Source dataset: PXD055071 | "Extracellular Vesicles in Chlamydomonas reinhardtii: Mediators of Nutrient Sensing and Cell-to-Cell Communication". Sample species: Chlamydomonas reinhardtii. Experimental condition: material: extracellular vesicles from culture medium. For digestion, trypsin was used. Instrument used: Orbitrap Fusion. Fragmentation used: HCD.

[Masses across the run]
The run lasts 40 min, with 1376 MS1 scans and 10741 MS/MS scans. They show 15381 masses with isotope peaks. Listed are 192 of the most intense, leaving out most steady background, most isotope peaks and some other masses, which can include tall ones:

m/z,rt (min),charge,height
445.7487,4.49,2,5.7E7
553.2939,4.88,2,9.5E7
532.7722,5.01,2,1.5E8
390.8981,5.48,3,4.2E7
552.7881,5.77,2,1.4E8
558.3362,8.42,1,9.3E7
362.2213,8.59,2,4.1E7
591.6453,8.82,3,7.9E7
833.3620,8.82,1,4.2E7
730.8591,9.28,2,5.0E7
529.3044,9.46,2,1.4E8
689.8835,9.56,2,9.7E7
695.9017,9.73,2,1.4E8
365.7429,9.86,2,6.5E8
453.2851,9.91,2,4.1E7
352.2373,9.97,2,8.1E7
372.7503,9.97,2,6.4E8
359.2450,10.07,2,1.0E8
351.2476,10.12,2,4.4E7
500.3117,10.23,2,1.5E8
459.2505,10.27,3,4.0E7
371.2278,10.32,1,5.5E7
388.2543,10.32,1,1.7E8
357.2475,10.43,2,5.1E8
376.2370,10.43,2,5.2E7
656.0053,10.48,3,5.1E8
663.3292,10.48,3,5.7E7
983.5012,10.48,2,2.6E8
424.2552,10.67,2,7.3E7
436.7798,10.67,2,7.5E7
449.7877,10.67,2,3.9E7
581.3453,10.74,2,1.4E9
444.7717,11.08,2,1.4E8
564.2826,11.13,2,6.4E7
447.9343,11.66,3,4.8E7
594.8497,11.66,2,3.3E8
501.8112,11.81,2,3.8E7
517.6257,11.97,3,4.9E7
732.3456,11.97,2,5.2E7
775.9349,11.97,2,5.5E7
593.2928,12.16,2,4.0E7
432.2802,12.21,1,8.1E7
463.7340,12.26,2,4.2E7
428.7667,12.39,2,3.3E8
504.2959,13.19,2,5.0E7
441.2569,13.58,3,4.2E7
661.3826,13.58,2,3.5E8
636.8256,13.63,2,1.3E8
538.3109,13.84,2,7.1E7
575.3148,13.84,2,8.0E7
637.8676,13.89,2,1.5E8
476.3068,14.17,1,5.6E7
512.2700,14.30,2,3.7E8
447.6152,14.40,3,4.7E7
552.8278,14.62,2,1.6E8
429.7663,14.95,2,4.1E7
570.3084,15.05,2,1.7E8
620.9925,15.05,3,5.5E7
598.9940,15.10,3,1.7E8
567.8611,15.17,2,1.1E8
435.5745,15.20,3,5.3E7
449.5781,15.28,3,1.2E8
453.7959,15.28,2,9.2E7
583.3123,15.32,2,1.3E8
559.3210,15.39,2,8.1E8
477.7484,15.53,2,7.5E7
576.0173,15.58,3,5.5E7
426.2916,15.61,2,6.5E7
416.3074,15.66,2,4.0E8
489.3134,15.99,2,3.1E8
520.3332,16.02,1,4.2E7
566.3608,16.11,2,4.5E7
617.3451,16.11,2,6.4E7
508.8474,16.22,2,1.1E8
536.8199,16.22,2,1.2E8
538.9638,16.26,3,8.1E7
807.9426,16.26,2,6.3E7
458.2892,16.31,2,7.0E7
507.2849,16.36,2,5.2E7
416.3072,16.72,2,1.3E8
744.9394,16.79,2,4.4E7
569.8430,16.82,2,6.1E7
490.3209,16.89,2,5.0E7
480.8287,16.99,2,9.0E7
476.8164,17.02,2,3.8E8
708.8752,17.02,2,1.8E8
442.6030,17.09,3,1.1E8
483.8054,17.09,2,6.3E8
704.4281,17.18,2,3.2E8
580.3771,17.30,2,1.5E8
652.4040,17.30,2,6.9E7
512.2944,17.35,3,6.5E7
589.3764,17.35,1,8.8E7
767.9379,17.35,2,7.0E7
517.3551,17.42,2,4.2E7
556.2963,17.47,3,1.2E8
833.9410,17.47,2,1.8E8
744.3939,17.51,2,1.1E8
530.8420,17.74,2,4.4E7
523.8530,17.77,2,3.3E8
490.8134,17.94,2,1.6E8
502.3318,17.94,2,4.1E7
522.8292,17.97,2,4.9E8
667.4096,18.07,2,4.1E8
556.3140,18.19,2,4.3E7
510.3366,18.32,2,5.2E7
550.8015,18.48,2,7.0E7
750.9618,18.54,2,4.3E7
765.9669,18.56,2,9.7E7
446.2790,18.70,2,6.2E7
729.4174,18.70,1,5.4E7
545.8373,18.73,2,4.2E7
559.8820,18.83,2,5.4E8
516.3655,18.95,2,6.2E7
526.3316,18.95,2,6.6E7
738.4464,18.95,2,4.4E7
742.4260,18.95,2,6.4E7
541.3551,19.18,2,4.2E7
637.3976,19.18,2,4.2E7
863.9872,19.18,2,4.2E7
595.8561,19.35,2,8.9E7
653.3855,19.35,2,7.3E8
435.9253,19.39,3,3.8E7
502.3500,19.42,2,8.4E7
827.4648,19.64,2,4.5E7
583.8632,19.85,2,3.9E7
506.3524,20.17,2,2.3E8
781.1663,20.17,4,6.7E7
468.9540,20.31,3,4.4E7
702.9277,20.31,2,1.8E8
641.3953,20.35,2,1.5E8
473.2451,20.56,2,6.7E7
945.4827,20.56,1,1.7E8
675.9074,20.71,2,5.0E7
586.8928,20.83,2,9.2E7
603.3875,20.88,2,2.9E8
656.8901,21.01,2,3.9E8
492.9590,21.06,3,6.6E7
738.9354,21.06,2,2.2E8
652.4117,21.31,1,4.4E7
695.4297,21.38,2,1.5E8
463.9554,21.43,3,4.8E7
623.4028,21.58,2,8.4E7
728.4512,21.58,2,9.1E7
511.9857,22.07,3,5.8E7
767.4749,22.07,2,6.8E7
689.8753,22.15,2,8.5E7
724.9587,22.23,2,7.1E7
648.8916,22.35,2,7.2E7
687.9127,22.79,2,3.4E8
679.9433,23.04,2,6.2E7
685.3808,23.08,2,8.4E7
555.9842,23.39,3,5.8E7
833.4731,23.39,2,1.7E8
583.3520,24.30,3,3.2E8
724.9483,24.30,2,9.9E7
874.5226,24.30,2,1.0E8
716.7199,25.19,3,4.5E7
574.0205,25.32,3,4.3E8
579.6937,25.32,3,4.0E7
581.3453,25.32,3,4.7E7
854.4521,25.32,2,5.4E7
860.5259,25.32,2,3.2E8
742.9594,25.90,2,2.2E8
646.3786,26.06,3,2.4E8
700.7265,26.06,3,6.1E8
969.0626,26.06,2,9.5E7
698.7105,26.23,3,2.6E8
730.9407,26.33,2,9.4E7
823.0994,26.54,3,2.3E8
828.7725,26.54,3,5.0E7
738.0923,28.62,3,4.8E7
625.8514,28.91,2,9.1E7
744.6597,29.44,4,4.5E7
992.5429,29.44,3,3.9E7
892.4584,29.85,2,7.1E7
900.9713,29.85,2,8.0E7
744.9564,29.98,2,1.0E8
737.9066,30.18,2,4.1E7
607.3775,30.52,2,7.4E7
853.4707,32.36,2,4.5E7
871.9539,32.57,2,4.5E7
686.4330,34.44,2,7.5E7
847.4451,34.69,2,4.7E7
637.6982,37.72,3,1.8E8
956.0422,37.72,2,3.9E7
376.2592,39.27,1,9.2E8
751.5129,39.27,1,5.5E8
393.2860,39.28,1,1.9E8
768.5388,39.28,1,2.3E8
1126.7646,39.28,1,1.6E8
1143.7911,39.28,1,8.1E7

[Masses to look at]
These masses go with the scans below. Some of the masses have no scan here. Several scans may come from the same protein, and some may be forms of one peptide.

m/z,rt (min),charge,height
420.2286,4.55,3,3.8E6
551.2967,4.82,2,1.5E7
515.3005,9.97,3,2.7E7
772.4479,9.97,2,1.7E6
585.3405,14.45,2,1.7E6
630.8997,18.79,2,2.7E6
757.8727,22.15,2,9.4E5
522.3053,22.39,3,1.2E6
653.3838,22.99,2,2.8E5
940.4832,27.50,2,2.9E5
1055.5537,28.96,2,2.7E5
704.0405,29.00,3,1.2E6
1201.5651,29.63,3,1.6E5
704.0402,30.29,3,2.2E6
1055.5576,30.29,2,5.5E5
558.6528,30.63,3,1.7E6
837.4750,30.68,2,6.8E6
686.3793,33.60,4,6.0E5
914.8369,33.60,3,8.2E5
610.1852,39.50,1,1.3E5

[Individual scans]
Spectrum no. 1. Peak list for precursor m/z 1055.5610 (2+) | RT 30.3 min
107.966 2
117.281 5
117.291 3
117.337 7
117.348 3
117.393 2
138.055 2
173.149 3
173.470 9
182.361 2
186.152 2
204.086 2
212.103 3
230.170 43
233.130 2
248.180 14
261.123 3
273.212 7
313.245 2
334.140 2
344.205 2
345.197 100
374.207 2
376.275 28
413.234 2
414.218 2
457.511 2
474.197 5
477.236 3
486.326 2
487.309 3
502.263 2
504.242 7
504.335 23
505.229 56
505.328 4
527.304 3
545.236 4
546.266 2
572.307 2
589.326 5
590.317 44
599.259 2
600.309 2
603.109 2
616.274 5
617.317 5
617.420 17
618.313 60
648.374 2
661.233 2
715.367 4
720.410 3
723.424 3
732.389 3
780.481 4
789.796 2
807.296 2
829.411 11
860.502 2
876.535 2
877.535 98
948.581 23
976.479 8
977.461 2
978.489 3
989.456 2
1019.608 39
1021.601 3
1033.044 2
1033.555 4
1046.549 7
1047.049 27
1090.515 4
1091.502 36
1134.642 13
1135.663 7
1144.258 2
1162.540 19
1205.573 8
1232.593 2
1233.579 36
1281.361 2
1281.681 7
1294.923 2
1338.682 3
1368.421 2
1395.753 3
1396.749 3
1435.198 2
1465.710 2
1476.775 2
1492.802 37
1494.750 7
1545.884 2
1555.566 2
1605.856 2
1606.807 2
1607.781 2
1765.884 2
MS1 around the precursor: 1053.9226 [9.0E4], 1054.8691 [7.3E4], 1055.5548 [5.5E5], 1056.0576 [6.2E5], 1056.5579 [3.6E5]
Likeliest peptide: (tmt)-N(deam)C(cam)IPNFDAAPYLQK(tmt), very strong, 99%
Protein: Uncharacterized protein (CHLRE_12g554100v5, A0A2K3D5Y3)
Fragment annotation:
- y1 +K(tmt), 376.275
- y2 +Q, 504.335
- y3 +L, 617.420
- y4 +Y, 780.481
- y5 +P, 877.535
- y6 +A, 948.581
- y7 +A, 1019.608
- y8 +D, 1134.642
- y10 +NF, 1395.753
- y11 +P, 1492.802
- b1 +(tmt)-N(deam), 345.197
- b2 +C(cam), 505.229
- b3 +I, 618.313
- b4 +P, 715.367
- b5 +N, 829.411
- b6 +F, 976.479
- b7 +D, 1091.502
- b8 +A, 1162.540
- b9 +A, 1233.579
- y2-H2O, 486.326
- y2-NH3, 487.309
- y5-NH3, 860.502
- b3-H2O, 600.309
- a2, 477.236
- a3, 590.317
- prec-H2O++, 1046.549
- prec-NH3++, 1047.049
- internal PN, 212.103
- internal PY-CO, 233.130
- internal PY, 261.123
- internal FDA, 334.140
- internal PYL, 374.207
- internal PNFD, 474.197
- internal PNFDA, 545.236
- internal PNFDAA, 616.274
- intact tag, 230.170
- y10 iso1, 1396.749

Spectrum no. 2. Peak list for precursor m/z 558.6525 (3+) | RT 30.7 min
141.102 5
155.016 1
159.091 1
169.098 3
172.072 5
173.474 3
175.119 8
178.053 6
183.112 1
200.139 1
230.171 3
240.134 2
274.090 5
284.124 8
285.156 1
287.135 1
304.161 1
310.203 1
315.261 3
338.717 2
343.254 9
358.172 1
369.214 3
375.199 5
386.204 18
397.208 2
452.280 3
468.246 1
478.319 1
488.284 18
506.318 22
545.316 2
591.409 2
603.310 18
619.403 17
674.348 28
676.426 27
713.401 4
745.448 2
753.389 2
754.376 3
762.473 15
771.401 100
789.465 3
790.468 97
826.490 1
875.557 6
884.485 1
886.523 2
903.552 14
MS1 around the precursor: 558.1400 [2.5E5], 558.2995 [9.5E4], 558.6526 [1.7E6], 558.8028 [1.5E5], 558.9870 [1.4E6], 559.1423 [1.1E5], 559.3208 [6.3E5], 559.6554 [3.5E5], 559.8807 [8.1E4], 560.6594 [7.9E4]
Likeliest peptide: (tmt)-IYIGNLPADIAER, very strong, 99%
Protein: Uncharacterized protein (CHLRE_09g408200v5, A8J4I2)
Fragment annotation:
- y1 +R, 175.119
- y2 +E, 304.161
- y3 +A, 375.199
- y4 +I, 488.284
- y5 +D, 603.310
- y6 +A, 674.348
- y7 +P, 771.401
- y7++, 386.204
- y8 +L, 884.485
- b1 +(tmt)-I, 343.254
- b2 +Y, 506.318
- b3 +I, 619.403
- b4 +G, 676.426
- b5 +N, 790.468
- b6 +L, 903.552
- y2-NH3, 287.135
- y3-NH3, 358.172
- y7-H2O, 753.389
- y7-NH3, 754.376
- b6-NH3, 886.523
- a1, 315.261
- a2, 478.319
- a3, 591.409
- a5, 762.473
- a6, 875.557
- internal PA-CO, 141.102
- internal PA, 169.098
- internal GN, 172.072
- internal PAD, 284.124
- internal IGN, 285.156
- internal LPAD, 397.208
- internal PADIA, 468.246
- intact tag, 230.171

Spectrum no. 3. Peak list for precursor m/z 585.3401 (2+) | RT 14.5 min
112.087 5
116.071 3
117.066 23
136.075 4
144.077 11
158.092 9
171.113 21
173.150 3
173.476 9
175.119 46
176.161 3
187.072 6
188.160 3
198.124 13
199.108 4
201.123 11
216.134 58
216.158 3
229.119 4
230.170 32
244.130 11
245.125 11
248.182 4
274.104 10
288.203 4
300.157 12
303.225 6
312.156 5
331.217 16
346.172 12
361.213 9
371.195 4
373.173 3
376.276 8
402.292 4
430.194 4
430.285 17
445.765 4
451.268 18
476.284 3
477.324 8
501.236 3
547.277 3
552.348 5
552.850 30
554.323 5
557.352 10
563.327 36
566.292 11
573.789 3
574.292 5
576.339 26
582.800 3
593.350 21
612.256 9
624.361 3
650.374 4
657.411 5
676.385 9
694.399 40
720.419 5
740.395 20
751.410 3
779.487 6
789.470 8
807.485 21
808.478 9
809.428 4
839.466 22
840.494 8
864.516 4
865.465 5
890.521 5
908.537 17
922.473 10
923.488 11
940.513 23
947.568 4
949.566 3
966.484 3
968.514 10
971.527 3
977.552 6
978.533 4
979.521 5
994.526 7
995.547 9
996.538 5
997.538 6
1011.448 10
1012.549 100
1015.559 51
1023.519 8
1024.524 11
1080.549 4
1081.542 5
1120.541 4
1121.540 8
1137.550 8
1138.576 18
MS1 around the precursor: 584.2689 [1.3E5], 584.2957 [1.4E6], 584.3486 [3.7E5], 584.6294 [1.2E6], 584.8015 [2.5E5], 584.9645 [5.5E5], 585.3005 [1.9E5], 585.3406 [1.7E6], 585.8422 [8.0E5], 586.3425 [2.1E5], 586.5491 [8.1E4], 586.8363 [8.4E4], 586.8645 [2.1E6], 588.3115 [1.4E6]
Likeliest peptide: (tmt)-TVYTITSR, very strong, 99%
Protein: Uncharacterized protein (CHLRE_01g038200v5, A0A2K3E767)
Fragment annotation:
- y1 +R, 175.119
- y4 +ITS, 476.284
- y6 +YT, 740.395
- y7 +V, 839.466
- b1 +(tmt)-T, 331.217
- b2 +V, 430.285
- b3 +Y, 593.350
- b4 +T, 694.399
- b5 +I, 807.485
- b6 +T, 908.537
- b7 +S, 995.547
- y1-NH3, 158.092
- y2-NH3, 245.125
- y3-NH3, 346.172
- b4-H2O, 676.385
- b5-H2O, 789.470
- b6-H2O, 890.521
- b7-H2O, 977.552
- a1, 303.225
- a2, 402.292
- a5, 779.487
- prec-H2O++, 576.339
- imm(R-NH3), 112.087
- imm(Y), 136.075
- intact tag, 230.170

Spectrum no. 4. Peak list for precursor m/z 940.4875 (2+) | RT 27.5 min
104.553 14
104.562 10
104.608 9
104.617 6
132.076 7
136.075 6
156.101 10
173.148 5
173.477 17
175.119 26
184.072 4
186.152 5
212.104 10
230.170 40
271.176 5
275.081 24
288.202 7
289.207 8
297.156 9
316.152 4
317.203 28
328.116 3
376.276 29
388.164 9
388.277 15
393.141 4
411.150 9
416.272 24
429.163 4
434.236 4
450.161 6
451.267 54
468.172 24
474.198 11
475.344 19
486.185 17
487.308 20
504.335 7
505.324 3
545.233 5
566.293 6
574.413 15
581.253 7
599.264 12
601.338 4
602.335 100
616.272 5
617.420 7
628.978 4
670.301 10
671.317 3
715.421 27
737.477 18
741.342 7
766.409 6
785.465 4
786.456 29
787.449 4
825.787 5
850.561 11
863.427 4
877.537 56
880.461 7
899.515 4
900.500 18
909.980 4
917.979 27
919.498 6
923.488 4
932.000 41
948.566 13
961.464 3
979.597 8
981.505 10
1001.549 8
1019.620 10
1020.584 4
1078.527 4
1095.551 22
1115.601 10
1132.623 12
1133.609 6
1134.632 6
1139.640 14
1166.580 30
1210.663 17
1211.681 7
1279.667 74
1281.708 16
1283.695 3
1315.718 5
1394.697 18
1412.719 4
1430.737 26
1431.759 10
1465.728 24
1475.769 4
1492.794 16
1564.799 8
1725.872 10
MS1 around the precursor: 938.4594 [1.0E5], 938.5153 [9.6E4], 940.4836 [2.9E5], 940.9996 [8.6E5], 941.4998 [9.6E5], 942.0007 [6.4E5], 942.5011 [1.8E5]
Against scan 1, the neutral mass is about 230.15 Da lighter. Recurring here: that scan's y1, y2, y3, y5, y6, y7, y8 and y11. Moved by the same mass: that scan's b2 to 275.081, b3 to 388.164, b5 to 599.264.
Likeliest peptide: NC(cam)IPNFDAAPYLQK(tmt), very strong, 99%
Protein: Uncharacterized protein (CHLRE_12g554100v5, A0A2K3D5Y3)
Fragment annotation:
- y1 +K(tmt), 376.276
- y2 +Q, 504.335
- y3 +L, 617.420
- y5 +PY, 877.537
- y6 +A, 948.566
- y7 +A, 1019.620
- y8 +D, 1134.632
- y9 +F, 1281.708
- y11 +PN, 1492.794
- b2 +NC(cam), 275.081
- b3 +I, 388.164
- b5 +PN, 599.264
- y2-NH3, 487.308
- y11-NH3, 1475.769
- b5-H2O, 581.253
- imm(Y), 136.075
- intact tag, 230.170

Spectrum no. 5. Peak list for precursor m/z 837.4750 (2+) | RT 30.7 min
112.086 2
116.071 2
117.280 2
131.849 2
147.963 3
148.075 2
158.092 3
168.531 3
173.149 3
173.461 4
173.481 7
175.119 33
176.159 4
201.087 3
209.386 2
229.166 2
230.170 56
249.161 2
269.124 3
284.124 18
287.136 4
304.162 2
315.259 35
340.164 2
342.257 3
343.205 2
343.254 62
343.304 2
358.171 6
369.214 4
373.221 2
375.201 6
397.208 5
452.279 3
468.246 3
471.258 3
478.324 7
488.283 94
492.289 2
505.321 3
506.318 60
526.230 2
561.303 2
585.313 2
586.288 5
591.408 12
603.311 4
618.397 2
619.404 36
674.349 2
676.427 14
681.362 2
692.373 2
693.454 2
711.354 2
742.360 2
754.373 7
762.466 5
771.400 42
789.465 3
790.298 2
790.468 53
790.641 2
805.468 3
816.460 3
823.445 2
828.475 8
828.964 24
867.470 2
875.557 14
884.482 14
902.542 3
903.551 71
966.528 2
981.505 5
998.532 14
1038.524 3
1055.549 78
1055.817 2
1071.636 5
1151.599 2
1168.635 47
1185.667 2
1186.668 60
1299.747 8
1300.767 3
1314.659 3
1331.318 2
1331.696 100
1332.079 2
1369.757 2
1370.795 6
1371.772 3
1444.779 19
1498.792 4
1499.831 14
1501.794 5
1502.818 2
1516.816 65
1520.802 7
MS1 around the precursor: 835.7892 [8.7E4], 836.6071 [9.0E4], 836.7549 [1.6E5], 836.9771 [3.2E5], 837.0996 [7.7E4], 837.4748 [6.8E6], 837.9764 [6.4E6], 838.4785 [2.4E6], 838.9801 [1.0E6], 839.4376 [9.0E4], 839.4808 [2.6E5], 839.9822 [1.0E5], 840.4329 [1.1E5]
The same neutral mass as scan 2, at another charge and at about the same time. Recurring here: scan 2's y1, y2, y3, y4, y5, y6, y7 and y8.
Likeliest peptide: (tmt)-IYIGNLPADIAER, very strong, 99%
Protein: Uncharacterized protein (CHLRE_09g408200v5, A8J4I2)
Fragment annotation:
- y1 +R, 175.119
- y2 +E, 304.162
- y3 +A, 375.201
- y4 +I, 488.283
- y5 +D, 603.311
- y6 +A, 674.349
- y7 +P, 771.400
- y8 +L, 884.482
- y9 +N, 998.532
- y10 +G, 1055.549
- y11 +I, 1168.635
- y12 +Y, 1331.696
- b1 +(tmt)-I, 343.254
- b2 +Y, 506.318
- b3 +I, 619.404
- b4 +G, 676.427
- b5 +N, 790.468
- b6 +L, 903.551
- b8 +PA, 1071.636
- b9 +D, 1186.668
- b10 +I, 1299.747
- b11 +A, 1370.795
- b12 +E, 1499.831
- y1-NH3, 158.092
- y2-NH3, 287.136
- y3-NH3, 358.171
- y4-NH3, 471.258
- y5-NH3, 586.288
- y7-NH3, 754.373
- y9-NH3, 981.505
- y10-NH3, 1038.524
- y11-NH3, 1151.599
- y12-NH3, 1314.659
- a1, 315.259
- a2, 478.324
- a3, 591.408
- a6, 875.557
- prec-H2O++, 828.475
- prec-NH3++, 828.964
- internal AE, 201.087
- internal PAD, 284.124
- internal LPAD, 397.208
- internal PADIA, 468.246
- imm(R-NH3), 112.086
- intact tag, 230.170

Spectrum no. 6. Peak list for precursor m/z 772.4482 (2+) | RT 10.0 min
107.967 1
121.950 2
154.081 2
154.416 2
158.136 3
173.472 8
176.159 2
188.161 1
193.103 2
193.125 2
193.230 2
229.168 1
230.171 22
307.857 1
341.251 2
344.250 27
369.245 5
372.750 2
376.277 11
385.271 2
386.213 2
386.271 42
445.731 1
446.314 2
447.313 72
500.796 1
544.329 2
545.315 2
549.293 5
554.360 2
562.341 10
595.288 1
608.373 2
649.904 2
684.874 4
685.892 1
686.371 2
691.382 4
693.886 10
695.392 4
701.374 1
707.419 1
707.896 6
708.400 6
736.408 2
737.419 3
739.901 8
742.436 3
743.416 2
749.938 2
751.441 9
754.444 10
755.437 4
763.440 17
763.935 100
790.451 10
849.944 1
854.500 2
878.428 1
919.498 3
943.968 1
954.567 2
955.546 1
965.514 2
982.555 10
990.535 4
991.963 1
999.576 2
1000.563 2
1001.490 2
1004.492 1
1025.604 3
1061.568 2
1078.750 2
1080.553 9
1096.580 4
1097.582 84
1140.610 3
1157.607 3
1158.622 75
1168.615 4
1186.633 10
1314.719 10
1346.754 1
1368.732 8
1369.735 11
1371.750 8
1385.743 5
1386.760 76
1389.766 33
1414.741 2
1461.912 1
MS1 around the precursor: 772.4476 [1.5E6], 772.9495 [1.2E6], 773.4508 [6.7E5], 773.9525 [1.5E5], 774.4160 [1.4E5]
Likeliest peptide: (tmt)-RPAAEVEDAK(tmt), very strong, 99%
Protein: Fe-assimilating protein 1 (h43, Q9LD42)
Fragment annotation:
- y1 +K(tmt), 376.277
- y2 +A, 447.313
- y3 +D, 562.341
- y4 +E, 691.382
- y5 +V, 790.451
- y6 +E, 919.498
- y7 +A, 990.535
- y8 +A, 1061.568
- y9 +P, 1158.622
- b1 +(tmt)-R, 386.271
- b3 +PA, 554.360
- b5 +AE, 754.444
- b7 +VE, 982.555
- b8 +D, 1097.582
- b8++, 549.293
- b9 +A, 1168.615
- y3-H2O, 544.329
- y3-NH3, 545.315
- y9-H2O, 1140.610
- b4-NH3, 608.373
- b5-NH3, 737.419
- b8-NH3, 1080.553
- prec-H2O++, 763.440
- prec-NH3++, 763.935
- intact tag, 230.171

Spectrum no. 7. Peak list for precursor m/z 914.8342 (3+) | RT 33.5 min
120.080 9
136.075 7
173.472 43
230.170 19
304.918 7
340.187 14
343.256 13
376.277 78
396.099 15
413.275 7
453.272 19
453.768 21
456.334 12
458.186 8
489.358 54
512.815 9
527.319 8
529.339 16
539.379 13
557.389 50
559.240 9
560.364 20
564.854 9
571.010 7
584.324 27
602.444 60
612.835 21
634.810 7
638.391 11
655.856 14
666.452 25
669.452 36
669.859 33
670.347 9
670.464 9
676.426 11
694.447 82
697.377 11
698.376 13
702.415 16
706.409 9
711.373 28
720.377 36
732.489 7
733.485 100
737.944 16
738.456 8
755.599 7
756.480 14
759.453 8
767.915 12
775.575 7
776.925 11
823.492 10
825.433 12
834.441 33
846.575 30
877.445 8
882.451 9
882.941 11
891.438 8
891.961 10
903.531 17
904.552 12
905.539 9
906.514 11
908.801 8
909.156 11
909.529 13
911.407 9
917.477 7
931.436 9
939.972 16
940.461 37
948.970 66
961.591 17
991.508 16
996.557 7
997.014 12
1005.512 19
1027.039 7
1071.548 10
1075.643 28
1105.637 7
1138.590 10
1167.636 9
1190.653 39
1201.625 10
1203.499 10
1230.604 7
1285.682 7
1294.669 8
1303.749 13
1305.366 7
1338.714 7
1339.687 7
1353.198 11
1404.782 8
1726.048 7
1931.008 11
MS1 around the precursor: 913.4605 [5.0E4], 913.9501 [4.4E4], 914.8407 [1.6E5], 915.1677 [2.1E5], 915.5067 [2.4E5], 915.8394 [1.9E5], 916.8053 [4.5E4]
Likeliest peptide: (tmt)-IITHPNFN(deam)GNTLDNDIMLIK(tmt), strong, 90% / (tmt)-IITHPN(deam)FNGNTLDNDIMLIK(tmt), very weak, 10%
Protein: Trypsin (P00761, Sus scrofa), a common contaminant
Fragment annotation, taking the likeliest candidate:
- y1 +K(tmt), 376.277
- y2 +I, 489.358
- y3 +L, 602.444
- y4 +M, 733.485
- y5 +I, 846.575
- y6 +D, 961.591
- y7 +N, 1075.643
- y8 +D, 1190.653
- y9 +L, 1303.749
- y10 +T, 1404.782
- b1 +(tmt)-I, 343.256
- b2 +I, 456.334
- b3 +T, 557.389
- b4 +H, 694.447
- b6 +PN, 905.539
- b6++, 453.272
- b8 +FN(deam), 1167.636
- b8++, 584.324
- b9++ +G, 612.835
- b10 +N, 1338.714
- b10++, 669.859
- b11++ +T, 720.377
- b12++ +L, 776.925
- b13++ +D, 834.441
- b15++ +ND, 948.970
- b16++ +I, 1005.512
- b3-H2O, 539.379
- b4-H2O, 676.426
- b11-H2O++, 711.373
- b12-H2O++, 767.915
- b13-H2O++, 825.433
- b14-H2O++, 882.451
- b14-NH3++, 882.941
- b15-H2O++, 939.972
- b15-NH3++, 940.461
- b16-NH3++, 997.014
- a4, 666.452
- prec-NH3+++, 909.156
- internal LDND, 458.186
- imm(F), 120.080
- intact tag, 230.170

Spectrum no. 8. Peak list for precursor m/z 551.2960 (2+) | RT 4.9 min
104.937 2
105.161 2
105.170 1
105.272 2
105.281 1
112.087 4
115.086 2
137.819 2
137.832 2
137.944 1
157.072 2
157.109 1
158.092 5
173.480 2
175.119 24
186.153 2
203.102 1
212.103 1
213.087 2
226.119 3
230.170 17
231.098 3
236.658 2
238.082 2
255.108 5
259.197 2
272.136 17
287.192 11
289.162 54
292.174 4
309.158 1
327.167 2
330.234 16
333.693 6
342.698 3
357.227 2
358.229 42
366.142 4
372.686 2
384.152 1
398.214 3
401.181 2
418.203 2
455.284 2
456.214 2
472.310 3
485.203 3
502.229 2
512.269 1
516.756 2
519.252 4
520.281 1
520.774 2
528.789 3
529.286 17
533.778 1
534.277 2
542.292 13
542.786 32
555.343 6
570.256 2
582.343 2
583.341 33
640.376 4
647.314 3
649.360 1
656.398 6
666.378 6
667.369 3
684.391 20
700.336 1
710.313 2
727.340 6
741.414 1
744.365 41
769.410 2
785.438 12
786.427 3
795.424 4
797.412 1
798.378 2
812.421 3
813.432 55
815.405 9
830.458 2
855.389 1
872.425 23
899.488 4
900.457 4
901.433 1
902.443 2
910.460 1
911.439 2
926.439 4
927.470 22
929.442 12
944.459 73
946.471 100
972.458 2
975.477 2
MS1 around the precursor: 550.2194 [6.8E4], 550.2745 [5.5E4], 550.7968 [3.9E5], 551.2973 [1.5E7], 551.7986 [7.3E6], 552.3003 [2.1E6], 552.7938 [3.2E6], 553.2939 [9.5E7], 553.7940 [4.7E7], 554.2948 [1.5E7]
Likeliest peptide: (tmt)-GAPQTENR, very strong, 99%
Protein: Uncharacterized protein (CHLRE_12g554100v5, A0A2K3D5Y3)
Fragment annotation:
- y1 +R, 175.119
- y2 +N, 289.162
- y3 +E, 418.203
- y4 +T, 519.252
- y5 +Q, 647.314
- y6 +P, 744.365
- y6++, 372.686
- y7 +A, 815.405
- b1 +(tmt)-G, 287.192
- b2 +A, 358.229
- b3 +P, 455.284
- b4 +Q, 583.341
- b5 +T, 684.391
- b6 +E, 813.432
- b7 +N, 927.470
- y1-H2O, 157.109
- y1-NH3, 158.092
- y2-NH3, 272.136
- y3-NH3, 401.181
- y4-NH3, 502.229
- y6-NH3, 727.340
- y7-NH3, 798.378
- b5-H2O, 666.378
- b5-NH3, 667.369
- b6-H2O, 795.424
- a1, 259.197
- a2, 330.234
- a4, 555.343
- a6, 785.438
- prec-H2O++, 542.292
- prec-NH3++, 542.786
- internal TE-CO, 203.102
- internal TE-H2O, 213.087
- internal PQ, 226.119
- internal TE, 231.098
- internal PQT-H2O, 309.158
- internal PQT, 327.167
- internal PQTEN, 570.256
- imm(R-NH3), 112.087
- intact tag, 230.170

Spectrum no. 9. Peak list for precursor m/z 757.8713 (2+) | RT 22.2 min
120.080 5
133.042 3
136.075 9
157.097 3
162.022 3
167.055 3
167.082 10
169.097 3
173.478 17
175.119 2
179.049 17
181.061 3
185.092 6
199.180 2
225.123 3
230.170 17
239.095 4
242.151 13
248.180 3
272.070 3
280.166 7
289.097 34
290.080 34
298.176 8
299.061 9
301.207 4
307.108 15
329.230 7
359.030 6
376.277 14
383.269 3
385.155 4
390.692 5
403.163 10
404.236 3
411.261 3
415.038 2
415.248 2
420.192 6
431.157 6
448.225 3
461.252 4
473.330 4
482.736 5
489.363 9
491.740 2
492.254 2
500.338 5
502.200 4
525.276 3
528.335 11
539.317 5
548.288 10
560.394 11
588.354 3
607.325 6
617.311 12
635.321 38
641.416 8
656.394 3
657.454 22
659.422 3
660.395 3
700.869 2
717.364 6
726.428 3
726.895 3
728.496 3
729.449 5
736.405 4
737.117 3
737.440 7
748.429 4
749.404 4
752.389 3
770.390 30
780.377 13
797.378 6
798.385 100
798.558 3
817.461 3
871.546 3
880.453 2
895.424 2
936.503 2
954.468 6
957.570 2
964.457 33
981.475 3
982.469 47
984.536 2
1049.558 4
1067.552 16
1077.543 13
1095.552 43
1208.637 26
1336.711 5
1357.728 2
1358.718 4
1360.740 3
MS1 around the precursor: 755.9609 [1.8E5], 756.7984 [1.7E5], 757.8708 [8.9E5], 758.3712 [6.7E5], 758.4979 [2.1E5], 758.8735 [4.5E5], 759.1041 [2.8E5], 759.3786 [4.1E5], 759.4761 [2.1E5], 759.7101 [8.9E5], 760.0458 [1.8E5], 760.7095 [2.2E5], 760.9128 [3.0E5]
Likeliest peptide: (tmt)-SSGSSYPSLLQC(cam), very strong, 99%
Protein: Trypsin (P00761, Sus scrofa), a common contaminant
Fragment annotation:
- y1 +C(cam), 179.049
- y2 +Q, 307.108
- y3 +L, 420.192
- y6 +PSL, 717.364
- b2 +(tmt)-SS, 404.236
- b3 +G, 461.252
- b4 +S, 548.288
- b5 +S, 635.321
- b6 +Y, 798.385
- b8 +PS, 982.469
- b9 +L, 1095.552
- b10 +L, 1208.637
- y2-H2O, 289.097
- y2-NH3, 290.080
- y3-NH3, 403.163
- b5-H2O, 617.311
- b6-H2O, 780.377
- b8-H2O, 964.457
- b9-H2O, 1077.543
- a5, 607.325
- a6, 770.390
- a8, 954.468
- a9, 1067.552
- internal PS-CO, 157.097
- internal PS-H2O, 167.082
- internal PS, 185.092
- internal LQ, 242.151
- internal PSL-H2O, 280.166
- internal PSL, 298.176
- internal PSLL, 411.261
- internal PSLLQ, 539.317
- imm(C(cam)), 133.042
- imm(Y), 136.075
- intact tag, 230.170

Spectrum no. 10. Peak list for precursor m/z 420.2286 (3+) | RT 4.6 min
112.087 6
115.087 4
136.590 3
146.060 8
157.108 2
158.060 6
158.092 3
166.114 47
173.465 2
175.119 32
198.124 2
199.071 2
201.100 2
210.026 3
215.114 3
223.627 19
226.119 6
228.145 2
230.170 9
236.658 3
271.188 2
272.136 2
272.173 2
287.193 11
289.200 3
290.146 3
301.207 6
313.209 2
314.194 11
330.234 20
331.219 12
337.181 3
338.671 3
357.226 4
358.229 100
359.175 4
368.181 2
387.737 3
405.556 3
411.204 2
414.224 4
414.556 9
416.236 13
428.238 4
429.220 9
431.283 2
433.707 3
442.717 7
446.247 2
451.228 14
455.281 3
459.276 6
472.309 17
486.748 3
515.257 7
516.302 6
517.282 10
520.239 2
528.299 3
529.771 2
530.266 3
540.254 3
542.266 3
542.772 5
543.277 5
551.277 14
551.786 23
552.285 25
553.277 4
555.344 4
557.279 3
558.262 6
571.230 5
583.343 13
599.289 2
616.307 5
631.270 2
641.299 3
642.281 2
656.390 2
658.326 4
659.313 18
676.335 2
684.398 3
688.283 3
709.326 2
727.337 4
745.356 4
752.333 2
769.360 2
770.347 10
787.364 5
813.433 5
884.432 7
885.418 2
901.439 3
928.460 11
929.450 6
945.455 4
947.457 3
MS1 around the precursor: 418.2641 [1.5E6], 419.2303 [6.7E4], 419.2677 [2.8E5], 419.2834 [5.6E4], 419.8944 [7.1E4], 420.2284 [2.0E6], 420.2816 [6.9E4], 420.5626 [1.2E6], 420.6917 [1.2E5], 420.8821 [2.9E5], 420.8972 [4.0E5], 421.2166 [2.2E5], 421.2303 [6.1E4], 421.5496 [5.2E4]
Relative to scan 8, this peptide measures about 157.09 Da heavier. Recurring here: that scan's b1, b2, b3, b4, b5, b6 and y1. Shifted by that mass, divided by the ion's charge: that scan's y2 to 446.247 (y3 here), y4 to 676.335 (y5 here), y6 to 901.439 (y7 here), y6++ to 451.228 (y7++ here).
Likeliest peptide: (tmt)-GAPQTEN(deam)RR, very strong, 99%
Protein: Uncharacterized protein (CHLRE_12g554100v5, A0A2K3D5Y3)
Fragment annotation:
- y1 +R, 175.119
- y2 +R, 331.219
- y2++, 166.114
- y3 +N(deam), 446.247
- y3++, 223.627
- y5 +TE, 676.335
- y5++, 338.671
- y7 +PQ, 901.439
- y7++, 451.228
- y8++ +A, 486.748
- b1 +(tmt)-G, 287.193
- b2 +A, 358.229
- b3 +P, 455.281
- b4 +Q, 583.343
- b5 +T, 684.398
- b6 +E, 813.433
- b7 +N(deam), 928.460
- y1-H2O, 157.108
- y1-NH3, 158.092
- y2-H2O, 313.209
- y2-NH3, 314.194
- y3-H2O, 428.238
- y3-NH3, 429.220
- y3-NH3++, 215.114
- y4-H2O, 557.279
- y4-NH3, 558.262
- y5-H2O, 658.326
- y5-NH3, 659.313
- y6-NH3, 787.364
- y7-NH3, 884.432
- y7-NH3++, 442.717
- a2, 330.234
- a4, 555.344
- a5, 656.390
- prec-H2O+++, 414.224
- prec-NH3+++, 414.556
- internal PQ-CO, 198.124
- internal PQ, 226.119
- internal N(deam)R, 272.136
- internal PQTEN(deam)R, 727.337
- imm(R-NH3), 112.087
- intact tag, 230.170

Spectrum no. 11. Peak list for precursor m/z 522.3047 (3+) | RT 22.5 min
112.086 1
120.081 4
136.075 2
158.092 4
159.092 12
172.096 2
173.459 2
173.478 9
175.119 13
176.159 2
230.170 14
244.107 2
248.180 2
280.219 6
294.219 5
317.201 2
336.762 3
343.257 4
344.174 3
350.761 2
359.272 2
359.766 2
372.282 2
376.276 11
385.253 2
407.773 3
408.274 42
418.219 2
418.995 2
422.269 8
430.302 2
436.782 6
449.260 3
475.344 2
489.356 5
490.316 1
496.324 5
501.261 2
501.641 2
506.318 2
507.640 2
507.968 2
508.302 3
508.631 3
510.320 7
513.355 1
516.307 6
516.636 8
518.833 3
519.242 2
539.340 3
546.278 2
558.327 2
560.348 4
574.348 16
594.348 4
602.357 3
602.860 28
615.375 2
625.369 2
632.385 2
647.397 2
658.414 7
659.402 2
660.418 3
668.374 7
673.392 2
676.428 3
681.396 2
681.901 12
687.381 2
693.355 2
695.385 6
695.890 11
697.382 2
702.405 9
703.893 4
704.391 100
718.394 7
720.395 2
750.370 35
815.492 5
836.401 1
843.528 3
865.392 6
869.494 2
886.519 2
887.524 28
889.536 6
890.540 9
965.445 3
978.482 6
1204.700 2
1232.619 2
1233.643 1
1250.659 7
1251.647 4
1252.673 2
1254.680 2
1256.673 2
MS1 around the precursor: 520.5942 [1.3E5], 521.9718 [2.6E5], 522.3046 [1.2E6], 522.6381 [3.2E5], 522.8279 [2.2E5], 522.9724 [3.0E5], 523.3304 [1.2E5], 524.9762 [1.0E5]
Likeliest peptide: (tmt)-K(tmt)LDGFQGWR, very strong, 99%
Protein: Uncharacterized protein (CHLRE_09g408200v5, A8J4I2)
Fragment annotation:
- y1 +R, 175.119
- y3 +GW, 418.219
- y4 +Q, 546.278
- y5 +F, 693.355
- y6 +G, 750.370
- y7 +D, 865.392
- y8 +L, 978.482
- b1++ +(tmt)-K(tmt), 294.219
- b2++ +L, 350.761
- b3++ +D, 408.274
- b4++ +G, 436.782
- b5++ +F, 510.320
- b6++ +Q, 574.348
- b7 +G, 1204.700
- b7++, 602.860
- b8++ +W, 695.890
- y1-NH3, 158.092
- y2-NH3, 344.174
- b7-NH3++, 594.348
- b8-NH3++, 687.381
- prec-H2O+++, 516.307
- prec-NH3+++, 516.636
- imm(R-NH3), 112.086
- imm(F), 120.081
- imm(W), 159.092
- intact tag, 230.170

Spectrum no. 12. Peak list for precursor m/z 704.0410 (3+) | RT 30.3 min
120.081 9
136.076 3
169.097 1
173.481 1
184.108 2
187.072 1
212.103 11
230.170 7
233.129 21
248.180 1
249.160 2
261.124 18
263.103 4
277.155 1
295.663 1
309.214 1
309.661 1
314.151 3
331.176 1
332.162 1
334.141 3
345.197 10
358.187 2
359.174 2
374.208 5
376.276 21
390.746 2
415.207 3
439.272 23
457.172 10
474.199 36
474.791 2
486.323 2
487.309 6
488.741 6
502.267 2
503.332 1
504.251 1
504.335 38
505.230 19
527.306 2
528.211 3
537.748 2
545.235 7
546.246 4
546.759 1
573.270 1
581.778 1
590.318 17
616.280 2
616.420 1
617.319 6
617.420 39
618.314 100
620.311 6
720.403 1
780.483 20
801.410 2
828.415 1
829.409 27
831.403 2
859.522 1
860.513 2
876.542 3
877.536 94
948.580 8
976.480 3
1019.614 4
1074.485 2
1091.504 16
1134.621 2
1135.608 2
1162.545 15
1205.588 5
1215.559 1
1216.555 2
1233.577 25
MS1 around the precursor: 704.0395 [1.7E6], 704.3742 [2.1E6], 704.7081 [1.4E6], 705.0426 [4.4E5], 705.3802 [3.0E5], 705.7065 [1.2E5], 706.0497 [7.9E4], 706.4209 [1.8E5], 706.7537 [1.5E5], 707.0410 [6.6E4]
The same neutral mass as scan 1, at another charge and at about the same time. Recurring here: that scan's b9, y1, y2, y3, y4, y5, y6 and y7.
Likeliest peptide: (tmt)-N(deam)C(cam)IPNFDAAPYLQK(tmt), very strong, 99%
Protein: Uncharacterized protein (CHLRE_12g554100v5, A0A2K3D5Y3)
Fragment annotation:
- y1 +K(tmt), 376.276
- y2 +Q, 504.335
- y3 +L, 617.420
- y3++, 309.214
- y4 +Y, 780.483
- y4++, 390.746
- y5 +P, 877.536
- y5++, 439.272
- y6 +A, 948.580
- y6++, 474.791
- y7 +A, 1019.614
- b1 +(tmt)-N(deam), 345.197
- b2 +C(cam), 505.230
- b3 +I, 618.314
- b5 +PN, 829.409
- b6 +F, 976.480
- b7 +D, 1091.504
- b8 +A, 1162.545
- b9 +A, 1233.577
- y2-H2O, 486.323
- y2-NH3, 487.309
- y5-NH3, 860.513
- b7-NH3, 1074.485
- b9-H2O, 1215.559
- b9-NH3, 1216.555
- a3, 590.318
- a5, 801.410
- a9, 1205.588
- internal AP, 169.097
- internal PN-CO, 184.108
- internal DA, 187.072
- internal PN, 212.103
- internal PY-CO, 233.129
- internal YL-CO, 249.160
- internal PY, 261.124
- internal FD, 263.103
- internal YL, 277.155
- internal APY, 332.162
- internal FDA, 334.141
- internal PNF, 359.174
- internal PYL, 374.208
- internal PNFD, 474.199
- internal PYLQ, 502.267
- internal PNFDA, 545.235
- imm(F), 120.081
- imm(Y), 136.076
- intact tag, 230.170

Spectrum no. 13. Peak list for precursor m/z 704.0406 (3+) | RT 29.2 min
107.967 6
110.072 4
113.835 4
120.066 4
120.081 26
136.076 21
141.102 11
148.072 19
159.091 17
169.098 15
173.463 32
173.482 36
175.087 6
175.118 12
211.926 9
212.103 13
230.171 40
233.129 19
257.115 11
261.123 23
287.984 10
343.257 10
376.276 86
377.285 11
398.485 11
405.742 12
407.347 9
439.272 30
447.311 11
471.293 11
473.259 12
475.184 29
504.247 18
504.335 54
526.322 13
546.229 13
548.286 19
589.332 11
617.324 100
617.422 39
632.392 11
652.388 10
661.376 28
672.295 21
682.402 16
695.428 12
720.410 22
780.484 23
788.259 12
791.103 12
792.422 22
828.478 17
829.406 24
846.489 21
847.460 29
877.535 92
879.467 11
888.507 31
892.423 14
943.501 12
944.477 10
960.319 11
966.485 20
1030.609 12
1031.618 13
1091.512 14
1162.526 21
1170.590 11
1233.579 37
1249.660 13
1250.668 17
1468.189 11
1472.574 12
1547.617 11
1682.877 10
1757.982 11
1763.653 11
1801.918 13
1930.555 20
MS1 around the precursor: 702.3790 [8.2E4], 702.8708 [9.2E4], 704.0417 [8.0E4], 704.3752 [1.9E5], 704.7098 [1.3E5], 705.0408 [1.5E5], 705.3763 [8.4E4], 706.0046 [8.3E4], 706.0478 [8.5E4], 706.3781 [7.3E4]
The same precursor as scan 12. A modification may sit on another residue here, which would move the fragments between the two sites. Shared peaks include scan 12's b8, b9, y1, y2, y3, y4, y5 and y5++.
Likeliest peptide: (tmt)-NC(cam)IPN(deam)FDAAPYLQK(tmt), strong, 95%
Protein: Uncharacterized protein (CHLRE_12g554100v5, A0A2K3D5Y3)
Fragment annotation:
- y1 +K(tmt), 376.276
- y2 +Q, 504.335
- y3 +L, 617.422
- y4 +Y, 780.484
- y5 +P, 877.535
- y5++, 439.272
- b2 +(tmt)-NC(cam), 504.247
- b3 +I, 617.324
- b5 +PN(deam), 829.406
- b7 +FD, 1091.512
- b8 +A, 1162.526
- b9 +A, 1233.579
- a3, 589.332
- internal PN(deam)FD, 475.184
- imm(F), 120.081
- imm(Y), 136.076
- intact tag, 230.171

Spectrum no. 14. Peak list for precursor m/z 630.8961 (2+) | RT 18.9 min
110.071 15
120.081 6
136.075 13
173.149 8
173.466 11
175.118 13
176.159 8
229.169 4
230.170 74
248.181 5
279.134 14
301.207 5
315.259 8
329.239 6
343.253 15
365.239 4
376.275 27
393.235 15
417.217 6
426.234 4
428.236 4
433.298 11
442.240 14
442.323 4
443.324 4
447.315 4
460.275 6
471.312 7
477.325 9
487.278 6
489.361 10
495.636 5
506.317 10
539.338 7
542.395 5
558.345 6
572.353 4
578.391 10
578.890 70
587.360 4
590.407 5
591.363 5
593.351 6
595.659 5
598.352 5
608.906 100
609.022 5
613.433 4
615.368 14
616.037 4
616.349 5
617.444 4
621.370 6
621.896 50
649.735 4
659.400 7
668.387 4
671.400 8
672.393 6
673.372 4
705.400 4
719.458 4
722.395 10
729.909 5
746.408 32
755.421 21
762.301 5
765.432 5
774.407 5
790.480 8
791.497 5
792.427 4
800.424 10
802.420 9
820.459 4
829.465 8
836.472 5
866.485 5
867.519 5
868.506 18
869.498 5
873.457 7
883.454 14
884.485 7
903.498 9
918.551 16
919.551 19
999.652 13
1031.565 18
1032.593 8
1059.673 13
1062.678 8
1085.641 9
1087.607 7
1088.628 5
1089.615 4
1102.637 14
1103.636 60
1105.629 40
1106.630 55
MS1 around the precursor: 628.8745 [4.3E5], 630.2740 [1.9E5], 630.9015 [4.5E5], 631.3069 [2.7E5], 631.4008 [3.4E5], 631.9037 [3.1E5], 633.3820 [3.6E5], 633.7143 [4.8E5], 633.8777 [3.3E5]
Likeliest peptide: (tmt)-LQAEITK(tmt), moderate, 80% / another sequence or form, very weak, 20%
Protein: Uncharacterized protein (CHLRE_11g478800v5, A0A2K3D8I4), if the peptide is right
Fragment annotation:
- y1 +K(tmt), 376.275
- y2 +T, 477.325
- y3 +I, 590.407
- y4 +E, 719.458
- y5 +A, 790.480
- y6 +Q, 918.551
- b1 +(tmt)-L, 343.253
- b2 +Q, 471.312
- b4 +AE, 671.400
- b6-H2O, 867.519
- b6-NH3, 868.506
- a1, 315.259
- a2, 443.324
- prec-H2O++, 621.896
- intact tag, 230.170
- y6 iso1, 919.551

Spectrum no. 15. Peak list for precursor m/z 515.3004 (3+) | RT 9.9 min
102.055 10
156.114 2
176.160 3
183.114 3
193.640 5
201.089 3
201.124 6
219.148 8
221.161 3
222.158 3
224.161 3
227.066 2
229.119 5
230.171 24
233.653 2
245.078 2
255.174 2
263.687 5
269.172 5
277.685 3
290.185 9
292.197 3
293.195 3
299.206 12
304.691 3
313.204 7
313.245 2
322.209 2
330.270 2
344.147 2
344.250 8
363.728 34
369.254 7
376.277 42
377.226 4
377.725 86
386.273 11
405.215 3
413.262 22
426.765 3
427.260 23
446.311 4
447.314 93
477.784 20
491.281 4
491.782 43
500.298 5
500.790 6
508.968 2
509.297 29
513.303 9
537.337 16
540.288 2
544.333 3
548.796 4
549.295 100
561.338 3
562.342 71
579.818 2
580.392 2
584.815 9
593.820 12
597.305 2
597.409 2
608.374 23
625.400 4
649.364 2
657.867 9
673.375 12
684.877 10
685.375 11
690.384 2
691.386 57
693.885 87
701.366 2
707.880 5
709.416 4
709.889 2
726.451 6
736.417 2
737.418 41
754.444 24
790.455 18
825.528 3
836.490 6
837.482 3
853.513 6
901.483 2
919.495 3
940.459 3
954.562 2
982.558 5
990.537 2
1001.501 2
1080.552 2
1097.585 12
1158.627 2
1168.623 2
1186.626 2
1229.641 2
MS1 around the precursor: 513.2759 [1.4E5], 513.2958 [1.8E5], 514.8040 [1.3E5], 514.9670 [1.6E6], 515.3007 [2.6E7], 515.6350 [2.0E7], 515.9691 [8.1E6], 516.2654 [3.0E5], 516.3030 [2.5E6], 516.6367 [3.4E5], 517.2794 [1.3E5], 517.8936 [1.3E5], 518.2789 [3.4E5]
Same neutral mass as scan 6, at another charge and at about the same time. Recurring here: that scan's y1, y2, y3, y4, y5, y6, y7 and y9.
Likeliest peptide: (tmt)-RPAAEVEDAK(tmt), very strong, 99%
Protein: Fe-assimilating protein 1 (h43, Q9LD42)
Fragment annotation:
- y1 +K(tmt), 376.277
- y2 +A, 447.314
- y2++, 224.161
- y3 +D, 562.342
- y4 +E, 691.386
- y5 +V, 790.455
- y6 +E, 919.495
- y7 +A, 990.537
- y9 +PA, 1158.627
- y9++, 579.818
- b1 +(tmt)-R, 386.273
- b1++, 193.640
- b3++ +PA, 277.685
- b4 +A, 625.400
- b4++, 313.204
- b5 +E, 754.444
- b5++, 377.725
- b6 +V, 853.513
- b6++, 427.260
- b7 +E, 982.558
- b7++, 491.782
- b8 +D, 1097.585
- b8++, 549.295
- b9 +A, 1168.623
- b9++, 584.815
- y3-H2O, 544.333
- y4-H2O, 673.375
- y6-H2O, 901.483
- b2-NH3++, 233.653
- b3-NH3, 537.337
- b3-NH3++, 269.172
- b4-NH3, 608.374
- b4-NH3++, 304.691
- b5-NH3, 737.418
- b6-NH3, 836.490
- b8-NH3, 1080.552
- b8-H2O++, 540.288
- a4, 597.409
- a5, 726.451
- a7, 954.562
- prec-H2O+++, 509.297
- internal AE, 201.089
- internal EV-CO, 201.124
- internal ED-H2O, 227.066
- internal EV, 229.119
- internal ED, 245.078
- internal VED, 344.147
- imm(E), 102.055
- intact tag, 230.171

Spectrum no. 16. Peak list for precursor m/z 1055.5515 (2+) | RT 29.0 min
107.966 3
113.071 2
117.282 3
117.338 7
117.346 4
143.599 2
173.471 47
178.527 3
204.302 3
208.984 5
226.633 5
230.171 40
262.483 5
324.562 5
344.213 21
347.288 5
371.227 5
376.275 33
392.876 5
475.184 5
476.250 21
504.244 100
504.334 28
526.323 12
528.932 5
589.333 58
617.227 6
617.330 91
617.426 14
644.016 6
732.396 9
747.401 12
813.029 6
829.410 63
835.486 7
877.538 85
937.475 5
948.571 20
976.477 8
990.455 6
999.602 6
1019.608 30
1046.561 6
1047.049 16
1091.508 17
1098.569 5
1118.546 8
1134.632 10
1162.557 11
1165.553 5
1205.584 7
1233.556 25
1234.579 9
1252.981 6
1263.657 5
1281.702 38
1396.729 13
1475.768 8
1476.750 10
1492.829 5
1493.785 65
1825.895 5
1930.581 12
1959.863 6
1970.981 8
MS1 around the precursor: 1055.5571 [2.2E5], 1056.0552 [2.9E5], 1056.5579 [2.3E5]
Same neutral mass as scan 13, in a different charge state and at about the same time. Shared peaks include scan 13's b2, b3, b5, b7, y1, y2, y3 and y5.
Likeliest peptide: (tmt)-NC(cam)IPN(deam)FDAAPYLQK(tmt), strong, 90%
Protein: Uncharacterized protein (CHLRE_12g554100v5, A0A2K3D5Y3)
Fragment annotation:
- y1 +K(tmt), 376.275
- y2 +Q, 504.334
- y3 +L, 617.426
- y5 +PY, 877.538
- y6 +A, 948.571
- y7 +A, 1019.608
- y8 +D, 1134.632
- y9 +F, 1281.702
- y10 +N(deam), 1396.729
- y11 +P, 1493.785
- y11++, 747.401
- b1 +(tmt)-N, 344.213
- b2 +C(cam), 504.244
- b3 +I, 617.330
- b5 +PN(deam), 829.410
- b6 +F, 976.477
- b7 +D, 1091.508
- b8 +A, 1162.557
- y11-H2O, 1475.768
- y11-NH3, 1476.750
- a2, 476.250
- a3, 589.333
- prec-H2O++, 1046.561
- prec-NH3++, 1047.049
- internal PN(deam)FD, 475.184
- intact tag, 230.171

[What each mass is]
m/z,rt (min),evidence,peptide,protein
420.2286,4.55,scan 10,(tmt)-GAPQTEN(deam)RR,Uncharacterized protein (A0A2K3D5Y3)
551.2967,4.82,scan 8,(tmt)-GAPQTENR,Uncharacterized protein (A0A2K3D5Y3)
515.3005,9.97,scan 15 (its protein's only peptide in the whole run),(tmt)-RPAAEVEDAK(tmt),h43 (rests on one peptide)
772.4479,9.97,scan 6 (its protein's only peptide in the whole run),(tmt)-RPAAEVEDAK(tmt),h43 (rests on one peptide)
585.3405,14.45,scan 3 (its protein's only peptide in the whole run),(tmt)-TVYTITSR,Uncharacterized protein (A0A2K3E767) (rests on one peptide)
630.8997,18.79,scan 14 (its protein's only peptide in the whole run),(tmt)-LQAEITK(tmt) (uncertain),"Uncharacterized protein (A0A2K3D8I4), if the peptide is right (rests on one peptide)"
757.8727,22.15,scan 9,(tmt)-SSGSSYPSLLQC(cam),"Trypsin (P00761) of Sus scrofa, a contaminant"
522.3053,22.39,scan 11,(tmt)-K(tmt)LDGFQGWR,Uncharacterized protein (A8J4I2)
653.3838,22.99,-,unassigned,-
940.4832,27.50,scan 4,NC(cam)IPNFDAAPYLQK(tmt),Uncharacterized protein (A0A2K3D5Y3)
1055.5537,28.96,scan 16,(tmt)-NC(cam)IPN(deam)FDAAPYLQK(tmt),Uncharacterized protein (A0A2K3D5Y3)
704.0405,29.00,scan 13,(tmt)-NC(cam)IPN(deam)FDAAPYLQK(tmt),Uncharacterized protein (A0A2K3D5Y3)
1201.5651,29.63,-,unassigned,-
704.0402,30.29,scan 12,(tmt)-N(deam)C(cam)IPNFDAAPYLQK(tmt),Uncharacterized protein (A0A2K3D5Y3)
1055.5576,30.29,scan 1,(tmt)-N(deam)C(cam)IPNFDAAPYLQK(tmt),Uncharacterized protein (A0A2K3D5Y3)
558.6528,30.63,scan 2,(tmt)-IYIGNLPADIAER,Uncharacterized protein (A8J4I2)
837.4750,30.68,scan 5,(tmt)-IYIGNLPADIAER,Uncharacterized protein (A8J4I2)
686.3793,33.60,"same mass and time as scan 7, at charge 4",(tmt)-IITHPNFN(deam)GNTLDNDIMLIK(tmt) (site uncertain),"Trypsin (P00761) of Sus scrofa, a contaminant"
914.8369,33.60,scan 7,(tmt)-IITHPNFN(deam)GNTLDNDIMLIK(tmt) (site uncertain),"Trypsin (P00761) of Sus scrofa, a contaminant"
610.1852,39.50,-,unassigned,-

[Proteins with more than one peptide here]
- Scans 1, 4, 8, 10, 12, 13 and 16: 3 peptides of Uncharacterized protein (CHLRE_12g554100v5, A0A2K3D5Y3). These scans cover residues 86-99 and 174-182 of its 407 residues.
- Scans 2, 5 and 11: 2 peptides of Uncharacterized protein (CHLRE_09g408200v5, A8J4I2). These scans cover residues 5-17 and 58-66 of its 200 residues.
- Scans 7 and 9: 2 peptides of Trypsin (P00761, Sus scrofa), a common contaminant. These scans cover residues 78-97 and 134-145 of its 231 residues.